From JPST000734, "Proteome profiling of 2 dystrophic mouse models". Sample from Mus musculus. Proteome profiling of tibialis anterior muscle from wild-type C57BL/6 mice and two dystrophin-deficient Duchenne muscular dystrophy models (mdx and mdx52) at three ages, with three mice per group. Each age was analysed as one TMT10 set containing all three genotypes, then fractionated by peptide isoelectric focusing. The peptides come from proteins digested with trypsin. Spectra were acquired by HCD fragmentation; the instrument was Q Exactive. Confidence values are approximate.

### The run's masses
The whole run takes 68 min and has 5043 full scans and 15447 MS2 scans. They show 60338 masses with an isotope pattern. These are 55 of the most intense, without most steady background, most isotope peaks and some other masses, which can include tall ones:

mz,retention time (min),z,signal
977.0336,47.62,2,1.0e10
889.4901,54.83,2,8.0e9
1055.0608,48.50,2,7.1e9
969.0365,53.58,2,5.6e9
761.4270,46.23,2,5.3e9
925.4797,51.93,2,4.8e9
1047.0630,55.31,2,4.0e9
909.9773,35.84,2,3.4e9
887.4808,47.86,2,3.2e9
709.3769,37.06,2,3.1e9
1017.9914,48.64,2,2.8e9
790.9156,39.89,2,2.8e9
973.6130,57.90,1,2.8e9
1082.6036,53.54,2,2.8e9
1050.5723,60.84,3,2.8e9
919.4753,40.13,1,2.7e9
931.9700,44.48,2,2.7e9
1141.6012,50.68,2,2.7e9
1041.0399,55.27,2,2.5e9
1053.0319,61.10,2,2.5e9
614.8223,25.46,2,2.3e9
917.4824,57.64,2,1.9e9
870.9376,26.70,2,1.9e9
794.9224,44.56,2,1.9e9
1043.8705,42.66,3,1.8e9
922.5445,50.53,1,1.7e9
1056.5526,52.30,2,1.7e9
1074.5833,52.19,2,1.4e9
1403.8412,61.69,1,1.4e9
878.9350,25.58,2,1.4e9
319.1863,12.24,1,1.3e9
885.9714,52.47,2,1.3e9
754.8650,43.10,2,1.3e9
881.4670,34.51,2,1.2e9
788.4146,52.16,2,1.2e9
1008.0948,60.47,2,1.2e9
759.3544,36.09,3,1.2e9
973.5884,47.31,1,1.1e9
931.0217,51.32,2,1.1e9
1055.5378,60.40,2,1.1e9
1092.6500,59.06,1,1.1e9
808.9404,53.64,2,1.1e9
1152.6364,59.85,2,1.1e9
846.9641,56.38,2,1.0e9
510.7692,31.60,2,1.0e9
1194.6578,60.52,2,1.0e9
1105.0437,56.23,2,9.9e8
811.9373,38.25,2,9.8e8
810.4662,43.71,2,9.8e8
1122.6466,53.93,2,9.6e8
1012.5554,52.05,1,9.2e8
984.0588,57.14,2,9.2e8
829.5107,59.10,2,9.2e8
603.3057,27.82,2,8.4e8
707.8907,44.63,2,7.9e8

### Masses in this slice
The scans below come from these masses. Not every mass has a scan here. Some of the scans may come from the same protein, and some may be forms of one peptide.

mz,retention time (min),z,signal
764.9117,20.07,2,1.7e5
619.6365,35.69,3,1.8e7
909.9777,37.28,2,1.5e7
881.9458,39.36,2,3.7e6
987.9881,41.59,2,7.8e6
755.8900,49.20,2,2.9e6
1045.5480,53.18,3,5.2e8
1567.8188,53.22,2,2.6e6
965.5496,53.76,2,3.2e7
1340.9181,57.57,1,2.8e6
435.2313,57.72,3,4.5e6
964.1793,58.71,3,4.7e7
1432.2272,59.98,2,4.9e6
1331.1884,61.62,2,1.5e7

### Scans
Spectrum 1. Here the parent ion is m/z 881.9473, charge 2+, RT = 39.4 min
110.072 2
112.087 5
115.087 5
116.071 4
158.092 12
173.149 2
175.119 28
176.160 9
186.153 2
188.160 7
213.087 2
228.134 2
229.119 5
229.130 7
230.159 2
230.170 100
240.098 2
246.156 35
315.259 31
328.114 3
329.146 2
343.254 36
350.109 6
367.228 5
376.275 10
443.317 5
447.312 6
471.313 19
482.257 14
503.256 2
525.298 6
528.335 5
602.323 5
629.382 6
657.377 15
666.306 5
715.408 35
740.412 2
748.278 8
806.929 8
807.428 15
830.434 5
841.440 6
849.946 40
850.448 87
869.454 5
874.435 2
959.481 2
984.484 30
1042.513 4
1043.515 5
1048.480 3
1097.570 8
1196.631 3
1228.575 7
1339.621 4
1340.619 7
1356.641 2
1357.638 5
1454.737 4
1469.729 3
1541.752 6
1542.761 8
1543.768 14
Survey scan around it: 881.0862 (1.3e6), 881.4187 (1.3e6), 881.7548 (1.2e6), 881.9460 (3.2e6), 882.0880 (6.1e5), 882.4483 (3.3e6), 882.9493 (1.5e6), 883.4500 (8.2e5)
Peaks accounted for:
112.087 → immonium R-NH3
158.092 → y(1)-NH3
175.119 → y(1)
229.130 → y(2)-NH3
230.170 → tag ion
246.156 → y(2)
315.259 → a(1)
329.146 → QEA internal
343.254 → b(1)
443.317 → a(2)
471.313 → b(2)
503.256 → y(4)
528.335 → b(3)
602.323 → y(5)
629.382 → a(4)
657.377 → b(4)
715.408 → y(6)
740.412 → b(5)-CH4SO
830.434 → y(7)
849.946 → precursor-CH4SO 2+
869.454 → b(6)-CH4SO
959.481 → y(8)
984.484 → b(7)-CH4SO
1042.513 → y(9)-CH4SO
1043.515 → y(9)-CH4SO isotope
1048.480 → b(7)
1097.570 → b(8)-CH4SO
1196.631 → b(9)-CH4SO
1228.575 → y(11)-CH4SO
1356.641 → y(12)-CH4SO
Assignment: [+229.1629]-IQGEM[+15.9949]EDIVQEAR, probability 99%
From: Myosin-4 (Myh4, Q5SX39) (or a close relative)

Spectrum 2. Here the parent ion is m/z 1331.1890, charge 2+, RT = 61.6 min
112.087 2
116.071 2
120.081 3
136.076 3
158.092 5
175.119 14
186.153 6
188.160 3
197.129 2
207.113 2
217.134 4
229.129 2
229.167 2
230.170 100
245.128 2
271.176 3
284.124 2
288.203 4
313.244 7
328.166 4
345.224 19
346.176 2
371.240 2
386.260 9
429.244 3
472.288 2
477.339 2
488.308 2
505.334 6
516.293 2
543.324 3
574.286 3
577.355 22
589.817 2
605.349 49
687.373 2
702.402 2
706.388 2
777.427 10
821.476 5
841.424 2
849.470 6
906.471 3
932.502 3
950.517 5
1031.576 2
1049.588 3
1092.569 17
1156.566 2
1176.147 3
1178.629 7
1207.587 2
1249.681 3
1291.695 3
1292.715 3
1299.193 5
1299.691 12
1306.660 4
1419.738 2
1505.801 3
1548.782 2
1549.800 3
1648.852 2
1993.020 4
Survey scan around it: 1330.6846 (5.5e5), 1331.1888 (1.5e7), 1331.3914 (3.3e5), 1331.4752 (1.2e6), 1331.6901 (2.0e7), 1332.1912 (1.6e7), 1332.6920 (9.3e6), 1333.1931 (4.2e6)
Peaks accounted for:
112.087 → immonium R-NH3
120.081 → immonium F
136.076 → immonium Y
158.092 → y(1)-NH3
175.119 → y(1)
230.170 → tag ion
271.176 → y(2)-NH3
288.203 → y(2)
328.166 → PFT-H2O internal
346.176 → PFT internal
371.240 → y(3)-CH4SO
472.288 → y(4)-CH4SO
543.324 → y(5)-CH4SO
574.286 → K[+100.0160]PFT internal
577.355 → a(2)
605.349 → b(2)
687.373 → PFTVEI internal
702.402 → b(3)
706.388 → y(6)-CH4SO
777.427 → y(7)-CH4SO
821.476 → a(4)
841.424 → y(7)
849.470 → b(4)
906.471 → y(8)-CH4SO
932.502 → b(5)-H2O
950.517 → b(5)
1031.576 → b(6)-H2O
1049.588 → b(6)
1092.569 → y(10)-CH4SO
1156.566 → y(10)
1178.629 → b(7)
1207.587 → y(11)-CH4SO
1299.193 → precursor-CH4SO 2+
1299.691 → precursor-CH4SO 2+ isotope
1306.660 → y(12)-CH4SO
1419.738 → y(13)-CH4SO
1505.801 → b(10)
1548.782 → y(14)-CH4SO
1993.020 → y(18)-CH4SO
Assignment: [+229.1629]-FK[+100.0160]PFTVEIVDSVEAYATM[+15.9949]LR, probability 90%
From: Phosphoglucomutase-1 (Pgm1, Q9D0F9)

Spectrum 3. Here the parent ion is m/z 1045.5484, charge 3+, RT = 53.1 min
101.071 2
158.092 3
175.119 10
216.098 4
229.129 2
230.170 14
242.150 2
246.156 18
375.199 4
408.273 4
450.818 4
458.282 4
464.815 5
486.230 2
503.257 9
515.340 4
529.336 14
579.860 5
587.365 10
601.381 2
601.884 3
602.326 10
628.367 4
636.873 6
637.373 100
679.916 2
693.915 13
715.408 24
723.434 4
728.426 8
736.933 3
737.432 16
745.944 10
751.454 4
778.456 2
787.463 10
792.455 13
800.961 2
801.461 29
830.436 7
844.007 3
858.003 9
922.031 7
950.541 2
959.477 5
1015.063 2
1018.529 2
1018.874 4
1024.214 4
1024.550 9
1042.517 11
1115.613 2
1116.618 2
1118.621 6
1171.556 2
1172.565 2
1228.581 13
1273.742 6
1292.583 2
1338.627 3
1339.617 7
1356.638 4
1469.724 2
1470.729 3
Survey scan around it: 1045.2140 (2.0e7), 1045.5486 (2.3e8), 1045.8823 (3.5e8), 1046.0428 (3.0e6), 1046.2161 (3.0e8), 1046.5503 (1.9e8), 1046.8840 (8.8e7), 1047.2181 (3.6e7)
Against scan 1, the neutral mass is about 1371.74 Da heavier. Recurring here: scan 1's y(1), y(2), y(4), y(5), y(6), y(7) and y(8).
Peaks accounted for:
101.071 → immonium Q
158.092 → y(1)-NH3
175.119 → y(1)
216.098 → SQ internal
229.129 → y(2)-NH3
230.170 → tag ion
242.150 → QI internal
246.156 → y(2)
375.199 → y(3)
408.273 → b(2) 2+
458.282 → b(1)
464.815 → b(3) 2+
486.230 → y(4)-NH3
503.257 → y(4)
529.336 → b(4) 2+
579.860 → b(5) 2+
602.326 → y(5)
628.367 → b(6)-H2O 2+
637.373 → b(6) 2+
693.915 → b(7) 2+
715.408 → y(6)
728.426 → b(8)-H2O 2+
737.432 → b(8) 2+
792.455 → b(9)-H2O 2+
801.461 → b(9) 2+
830.436 → y(7)
858.003 → b(10) 2+
922.031 → b(11) 2+
950.541 → b(12) 2+
959.477 → y(8)
1015.063 → b(13) 2+
1024.214 → precursor-CH4SO 3+
1024.550 → precursor-CH4SO 3+ isotope
1042.517 → y(9)-CH4SO
1171.556 → y(10)-CH4SO
1172.565 → y(10)-CH4SO isotope
1228.581 → y(11)-CH4SO
1273.742 → b(6)
1292.583 → y(11)
1356.638 → y(12)-CH4SO
1469.724 → y(13)-CH4SO
1470.729 → y(13)-CH4SO isotope
Assignment: [+229.1629]-K[+100.0160]K[+229.1629]LETDISQIQGEM[+15.9949]EDIVQEAR, probability 85%; or something unlisted, probability 15%
From: Myosin-4 (Myh4, Q5SX39) (or a close relative)

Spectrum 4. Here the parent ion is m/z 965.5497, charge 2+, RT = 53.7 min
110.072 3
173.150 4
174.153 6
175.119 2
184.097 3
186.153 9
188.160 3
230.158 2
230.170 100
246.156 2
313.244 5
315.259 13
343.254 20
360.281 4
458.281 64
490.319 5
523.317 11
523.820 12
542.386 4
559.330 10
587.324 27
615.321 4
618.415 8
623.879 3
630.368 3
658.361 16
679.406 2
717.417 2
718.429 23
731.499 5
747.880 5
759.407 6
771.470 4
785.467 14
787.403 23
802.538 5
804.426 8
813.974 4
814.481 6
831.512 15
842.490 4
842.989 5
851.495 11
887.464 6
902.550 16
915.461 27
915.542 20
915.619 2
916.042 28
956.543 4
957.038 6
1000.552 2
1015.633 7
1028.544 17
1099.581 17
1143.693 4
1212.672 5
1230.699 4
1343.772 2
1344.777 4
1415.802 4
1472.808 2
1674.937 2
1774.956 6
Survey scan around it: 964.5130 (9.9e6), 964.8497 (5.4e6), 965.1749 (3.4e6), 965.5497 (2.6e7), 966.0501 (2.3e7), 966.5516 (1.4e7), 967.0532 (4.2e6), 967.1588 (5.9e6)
Peaks accounted for:
230.170 → tag ion
315.259 → a(1)
343.254 → b(1)
458.281 → b(2)
490.319 → y(3)
559.330 → a(3)
587.324 → b(3)
630.368 → a(4)
658.361 → b(4)
718.429 → y(4)
759.407 → a(5)
787.403 → b(5)
814.481 → y(5)-NH3
831.512 → y(5)
887.464 → a(6)
902.550 → y(6)
915.461 → b(6)
956.543 → precursor-H2O 2+
957.038 → precursor-NH3 2+
1000.552 → a(7)
1015.633 → y(7)
1028.544 → b(7)
1099.581 → b(8)
1143.693 → y(8)
1212.672 → b(9)
1343.772 → y(10)
1472.808 → y(11)
Assignment: [+229.1629]-LDEAEQLALK[+100.0160]GGK[+229.1629], probability 45%; or [+229.1629]-LDEAEQIALK[+100.0160]GGK[+229.1629], probability 45%
Leucine and isoleucine cannot be told apart here.
From: Myosin-4 (Myh4, Q5SX39) (or a close relative)

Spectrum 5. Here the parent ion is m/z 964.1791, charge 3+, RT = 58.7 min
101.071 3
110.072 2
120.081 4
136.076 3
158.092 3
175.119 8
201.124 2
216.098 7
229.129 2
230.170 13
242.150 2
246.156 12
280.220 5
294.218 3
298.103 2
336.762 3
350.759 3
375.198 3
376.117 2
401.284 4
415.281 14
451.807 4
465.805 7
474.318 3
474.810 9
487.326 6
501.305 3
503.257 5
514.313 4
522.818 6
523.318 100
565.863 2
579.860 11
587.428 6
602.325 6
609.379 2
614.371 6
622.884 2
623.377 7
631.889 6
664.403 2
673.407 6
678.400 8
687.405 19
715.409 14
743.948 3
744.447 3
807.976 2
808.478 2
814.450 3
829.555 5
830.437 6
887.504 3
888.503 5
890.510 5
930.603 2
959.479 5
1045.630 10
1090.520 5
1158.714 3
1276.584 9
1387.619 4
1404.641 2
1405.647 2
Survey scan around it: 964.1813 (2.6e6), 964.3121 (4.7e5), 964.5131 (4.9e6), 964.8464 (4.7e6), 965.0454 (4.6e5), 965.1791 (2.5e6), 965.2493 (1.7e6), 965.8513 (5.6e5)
Relative to scan 1, the neutral mass is about 1127.64 Da heavier. Shared peaks include scan 1's y(1), y(2), y(4), y(5), y(6), y(7) and y(8).
Peaks accounted for:
101.071 → immonium Q
158.092 → y(1)-NH3
175.119 → y(1)
201.124 → IS internal
216.098 → SQ internal
229.129 → y(2)-NH3
230.170 → tag ion
242.150 → QI internal
246.156 → y(2)
294.218 → b(1) 2+
350.759 → b(2) 2+
375.198 → y(3)
376.117 → MED internal
415.281 → b(3) 2+
465.805 → b(4) 2+
503.257 → y(4)
514.313 → b(5)-H2O 2+
523.318 → b(5) 2+
579.860 → b(6) 2+
587.428 → b(1)
602.325 → y(5)
614.371 → b(7)-H2O 2+
623.377 → b(7) 2+
678.400 → b(8)-H2O 2+
687.405 → b(8) 2+
715.409 → y(6)
743.948 → b(9) 2+
744.447 → b(9) 2+ isotope
807.976 → b(10) 2+
808.478 → b(10) 2+ isotope
829.555 → b(3)
830.437 → y(7)
930.603 → b(4)
959.479 → y(8)
1045.630 → b(5)
1090.520 → y(9)
1158.714 → b(6)
1276.584 → y(11)
1387.619 → y(12)-NH3
1404.641 → y(12)
1405.647 → y(12) isotope
Assignment: [+229.1629]-K[+229.1629]LETDISQIQGEMEDIVQEAR, probability 99%
From: Myosin-4 (Myh4, Q5SX39) (or a close relative)

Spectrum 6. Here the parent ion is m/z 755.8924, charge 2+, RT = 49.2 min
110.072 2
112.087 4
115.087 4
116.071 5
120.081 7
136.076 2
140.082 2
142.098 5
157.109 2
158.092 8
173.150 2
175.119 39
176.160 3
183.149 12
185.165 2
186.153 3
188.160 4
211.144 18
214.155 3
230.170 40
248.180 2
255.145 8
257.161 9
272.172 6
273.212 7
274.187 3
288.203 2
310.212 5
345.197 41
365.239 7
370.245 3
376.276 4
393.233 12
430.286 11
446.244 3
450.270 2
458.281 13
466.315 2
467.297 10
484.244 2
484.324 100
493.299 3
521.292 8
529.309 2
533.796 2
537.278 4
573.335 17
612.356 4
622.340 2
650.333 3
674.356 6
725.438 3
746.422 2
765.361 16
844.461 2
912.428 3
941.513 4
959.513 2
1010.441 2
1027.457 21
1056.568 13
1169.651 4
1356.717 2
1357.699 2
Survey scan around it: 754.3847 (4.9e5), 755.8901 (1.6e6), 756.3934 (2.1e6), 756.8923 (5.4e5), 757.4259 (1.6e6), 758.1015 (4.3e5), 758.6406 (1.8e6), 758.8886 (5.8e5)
Peaks accounted for:
112.087 → immonium R-NH3
120.081 → immonium F
136.076 → immonium Y
157.109 → y(1)-H2O
158.092 → y(1)-NH3
175.119 → y(1)
183.149 → PL-CO internal
211.144 → PL internal
230.170 → tag ion
257.161 → y(2)-NH3
274.187 → y(2)
310.212 → PLV internal
365.239 → a(1)
370.245 → y(3)-NH3
393.233 → b(1)
466.315 → y(4)-H2O
467.297 → y(4)-NH3
484.324 → y(4)
493.299 → a(2)
521.292 → b(2)
622.340 → a(3)
650.333 → b(3)
746.422 → y(6)
765.361 → b(4)
912.428 → b(5)
1027.457 → b(6)
Assignment: [+229.1629]-YQEDFDPLVR, probability 99%
From: Queuine tRNA-ribosyltransferase accessory subunit 2 (Qtrt2, B8ZXI1)

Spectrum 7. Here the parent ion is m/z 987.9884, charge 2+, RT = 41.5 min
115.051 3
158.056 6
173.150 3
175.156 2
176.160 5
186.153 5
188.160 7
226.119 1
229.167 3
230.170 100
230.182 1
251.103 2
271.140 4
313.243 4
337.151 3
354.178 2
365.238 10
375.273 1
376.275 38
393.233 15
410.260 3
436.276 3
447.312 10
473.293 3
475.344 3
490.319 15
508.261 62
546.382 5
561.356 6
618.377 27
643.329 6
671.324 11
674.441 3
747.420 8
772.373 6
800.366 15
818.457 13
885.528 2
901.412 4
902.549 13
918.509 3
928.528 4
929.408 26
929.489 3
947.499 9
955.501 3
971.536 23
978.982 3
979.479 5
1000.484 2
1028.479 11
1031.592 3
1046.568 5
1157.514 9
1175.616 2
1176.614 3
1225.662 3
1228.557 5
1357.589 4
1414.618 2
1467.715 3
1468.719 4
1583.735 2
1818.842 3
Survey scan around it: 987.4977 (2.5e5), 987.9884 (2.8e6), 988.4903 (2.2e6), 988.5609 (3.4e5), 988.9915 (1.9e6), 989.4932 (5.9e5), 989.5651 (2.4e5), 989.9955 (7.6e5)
Peaks accounted for:
230.170 → tag ion
365.238 → a(1)
376.275 → y(1)
393.233 → b(1)
473.293 → y(2)-NH3
490.319 → y(2)
508.261 → b(2)
561.356 → y(3)
618.377 → y(4)
643.329 → a(3)
671.324 → b(3)
747.420 → y(5)
772.373 → a(4)
800.366 → b(4)
818.457 → y(6)
901.412 → a(5)
929.408 → b(5)
929.489 → y(7)-H2O
947.499 → y(7)
978.982 → precursor-H2O 2+
979.479 → precursor-NH3 2+
1000.484 → a(6)
1028.479 → b(6)
1046.568 → y(8)
1157.514 → b(7)
1175.616 → y(9)
1176.614 → y(9) isotope
1228.557 → b(8)
1357.589 → b(9)
1414.618 → b(10)
1467.715 → y(11)
1468.719 → y(11) isotope
Assignment: [+229.1629]-YDYEEVEAEGANK[+229.1629], probability 99%
From: Phosphoglucomutase-1 (Pgm1, Q9D0F9)

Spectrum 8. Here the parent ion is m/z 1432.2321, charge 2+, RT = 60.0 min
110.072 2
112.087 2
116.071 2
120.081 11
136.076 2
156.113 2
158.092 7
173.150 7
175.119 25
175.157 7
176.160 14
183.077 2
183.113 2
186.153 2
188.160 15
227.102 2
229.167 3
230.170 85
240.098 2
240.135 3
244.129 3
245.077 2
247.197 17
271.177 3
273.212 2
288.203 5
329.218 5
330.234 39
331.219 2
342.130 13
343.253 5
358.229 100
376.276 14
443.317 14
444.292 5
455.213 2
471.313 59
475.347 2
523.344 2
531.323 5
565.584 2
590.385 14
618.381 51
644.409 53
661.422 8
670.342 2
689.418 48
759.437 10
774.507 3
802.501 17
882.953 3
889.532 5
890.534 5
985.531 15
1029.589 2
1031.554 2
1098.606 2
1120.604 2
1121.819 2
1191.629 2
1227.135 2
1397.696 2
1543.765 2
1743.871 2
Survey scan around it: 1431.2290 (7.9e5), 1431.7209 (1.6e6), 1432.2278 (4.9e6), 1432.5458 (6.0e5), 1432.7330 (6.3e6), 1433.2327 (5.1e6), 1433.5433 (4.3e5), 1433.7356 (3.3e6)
Peaks accounted for:
112.087 → immonium R-NH3
120.081 → immonium F
158.092 → y(1)-NH3
175.119 → y(1)
227.102 → PE internal
230.170 → tag ion
244.129 → SGV internal
245.077 → ED internal
271.177 → y(2)-NH3
288.203 → y(2)
330.234 → a(1)
342.130 → PED internal
358.229 → b(1)
443.317 → a(2)
444.292 → y(4)
455.213 → LPED internal
471.313 → b(2)
531.323 → y(5)
590.385 → a(3)
618.381 → b(3)
644.409 → y(6)
661.422 → a(4)
689.418 → b(4)
759.437 → y(7)
774.507 → a(5)
802.501 → b(5)
889.532 → b(6)
890.534 → b(6) isotope
985.531 → y(9)
1031.554 → b(7)-H2O
1098.606 → y(10)
1120.604 → b(8)
1191.629 → b(9)
1543.765 → y(14)
1743.871 → y(16)
Assignment: [+229.1629]-QLFALSC[+57.0215]AAEEQGMLPEDLSGVIR, probability 99%
From: Guanine nucleotide-binding protein G(i) subunit alpha-2 (Gnai2, P08752)

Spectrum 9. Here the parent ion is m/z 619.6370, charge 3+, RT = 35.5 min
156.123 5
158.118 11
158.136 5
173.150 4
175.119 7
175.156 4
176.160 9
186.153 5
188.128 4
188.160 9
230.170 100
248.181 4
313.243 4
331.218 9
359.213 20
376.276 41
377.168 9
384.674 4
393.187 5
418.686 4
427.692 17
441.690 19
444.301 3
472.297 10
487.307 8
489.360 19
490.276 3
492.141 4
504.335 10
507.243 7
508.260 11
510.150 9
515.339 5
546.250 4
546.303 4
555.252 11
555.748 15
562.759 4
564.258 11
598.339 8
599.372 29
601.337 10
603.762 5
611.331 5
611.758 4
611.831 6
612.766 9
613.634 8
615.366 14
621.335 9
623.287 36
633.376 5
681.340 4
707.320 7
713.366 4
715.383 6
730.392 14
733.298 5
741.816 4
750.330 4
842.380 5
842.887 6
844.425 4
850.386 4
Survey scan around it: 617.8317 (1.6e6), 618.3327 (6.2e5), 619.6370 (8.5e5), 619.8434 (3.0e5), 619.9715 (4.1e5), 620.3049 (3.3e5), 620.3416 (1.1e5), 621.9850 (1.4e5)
Peaks accounted for: no assignments
Assignment: unknown

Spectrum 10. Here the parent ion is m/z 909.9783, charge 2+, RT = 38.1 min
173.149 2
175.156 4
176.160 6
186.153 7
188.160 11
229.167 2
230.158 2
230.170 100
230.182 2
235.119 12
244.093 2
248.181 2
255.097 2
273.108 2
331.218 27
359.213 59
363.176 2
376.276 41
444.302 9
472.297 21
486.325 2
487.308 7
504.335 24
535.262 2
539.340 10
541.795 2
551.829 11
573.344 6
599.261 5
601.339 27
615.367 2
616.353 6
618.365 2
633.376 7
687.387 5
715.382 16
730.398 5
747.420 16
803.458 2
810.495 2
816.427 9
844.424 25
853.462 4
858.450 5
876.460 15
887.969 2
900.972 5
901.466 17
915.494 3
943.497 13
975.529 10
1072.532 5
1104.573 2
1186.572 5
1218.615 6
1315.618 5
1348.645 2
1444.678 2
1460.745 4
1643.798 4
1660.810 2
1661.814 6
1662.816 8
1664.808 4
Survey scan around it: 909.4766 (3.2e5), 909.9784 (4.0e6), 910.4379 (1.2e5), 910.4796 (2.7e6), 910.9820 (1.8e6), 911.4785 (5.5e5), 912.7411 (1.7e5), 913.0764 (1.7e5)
Peaks accounted for:
230.170 → tag ion
244.093 → EN internal
331.218 → a(1)
359.213 → b(1)
376.276 → y(1)
444.302 → a(2)
472.297 → b(2)
486.325 → y(2)-H2O
487.308 → y(2)-NH3
504.335 → y(2)
573.344 → a(3)
601.339 → b(3)
615.367 → y(3)-H2O
616.353 → y(3)-NH3
633.376 → y(3)
687.387 → a(4)
715.382 → b(4)
730.398 → y(4)-NH3
747.420 → y(4)
816.427 → a(5)
844.424 → b(5)
858.450 → y(5)-H2O
876.460 → y(5)
900.972 → precursor-H2O 2+
901.466 → precursor-NH3 2+
915.494 → a(6)
943.497 → b(6)
975.529 → y(6)
1072.532 → b(7)
1104.573 → y(7)
1186.572 → b(8)
1218.615 → y(8)
1315.618 → b(9)
1460.745 → y(10)
Assignment: [+229.1629]-ELENEVENEQK[+229.1629], probability 99%
From: Myosin-4 (Myh4, Q5SX39)

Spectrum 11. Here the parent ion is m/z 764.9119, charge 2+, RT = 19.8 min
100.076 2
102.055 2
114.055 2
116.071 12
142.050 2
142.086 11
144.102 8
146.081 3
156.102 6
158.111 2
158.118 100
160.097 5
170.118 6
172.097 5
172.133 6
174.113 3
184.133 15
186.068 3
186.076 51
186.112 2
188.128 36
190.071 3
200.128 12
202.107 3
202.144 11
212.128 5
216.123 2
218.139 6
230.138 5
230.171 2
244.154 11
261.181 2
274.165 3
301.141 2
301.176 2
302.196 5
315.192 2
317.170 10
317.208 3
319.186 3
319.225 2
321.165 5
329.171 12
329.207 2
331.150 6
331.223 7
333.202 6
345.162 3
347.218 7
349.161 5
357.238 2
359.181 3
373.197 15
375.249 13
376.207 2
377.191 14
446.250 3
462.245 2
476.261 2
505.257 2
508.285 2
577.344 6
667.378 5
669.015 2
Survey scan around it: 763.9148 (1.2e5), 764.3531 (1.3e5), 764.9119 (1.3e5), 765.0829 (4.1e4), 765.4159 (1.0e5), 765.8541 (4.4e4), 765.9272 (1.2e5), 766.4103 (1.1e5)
Peaks accounted for: no assignments
Assignment: no peptide assigned

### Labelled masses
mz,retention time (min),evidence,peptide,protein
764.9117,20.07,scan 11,unknown,-
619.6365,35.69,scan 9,unknown,-
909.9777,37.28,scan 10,[+229.1629]-ELENEVENEQK[+229.1629],Myh4
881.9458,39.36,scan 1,[+229.1629]-IQGEM[+15.9949]EDIVQEAR,Myh4 (or a close relative)
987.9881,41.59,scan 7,[+229.1629]-YDYEEVEAEGANK[+229.1629],Pgm1
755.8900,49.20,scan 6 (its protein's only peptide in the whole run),[+229.1629]-YQEDFDPLVR,Qtrt2 (rests on one peptide)
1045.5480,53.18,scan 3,[+229.1629]-K[+100.0160]K[+229.1629]LETDISQIQGEM[+15.9949]EDIVQEAR,Myh4 (or a close relative)
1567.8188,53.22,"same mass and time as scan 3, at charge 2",[+229.1629]-K[+100.0160]K[+229.1629]LETDISQIQGEM[+15.9949]EDIVQEAR,Myh4 (or a close relative)
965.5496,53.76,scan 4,[+229.1629]-LDEAEQLALK[+100.0160]GGK[+229.1629] (I or L uncertain),Myh4 (or a close relative)
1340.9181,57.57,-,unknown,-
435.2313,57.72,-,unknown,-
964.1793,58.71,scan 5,[+229.1629]-K[+229.1629]LETDISQIQGEMEDIVQEAR,Myh4 (or a close relative)
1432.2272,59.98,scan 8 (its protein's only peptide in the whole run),[+229.1629]-QLFALSC[+57.0215]AAEEQGMLPEDLSGVIR,Gnai2 (rests on one peptide)
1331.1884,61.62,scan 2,[+229.1629]-FK[+100.0160]PFTVEIVDSVEAYATM[+15.9949]LR,Pgm1

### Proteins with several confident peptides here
- Scans 1, 3, 4, 5 and 10: 5 peptides of Myosin-4 (Myh4, Q5SX39). These scans cover residues 1732-1753, 1801-1813 and 1825-1835 of its 1939 residues. 4 of the peptides could also come from a close relative.
- Scans 2 and 7: 2 peptides of Phosphoglucomutase-1 (Pgm1, Q9D0F9). These scans cover residues 181-200 and 428-440 of its 562 residues.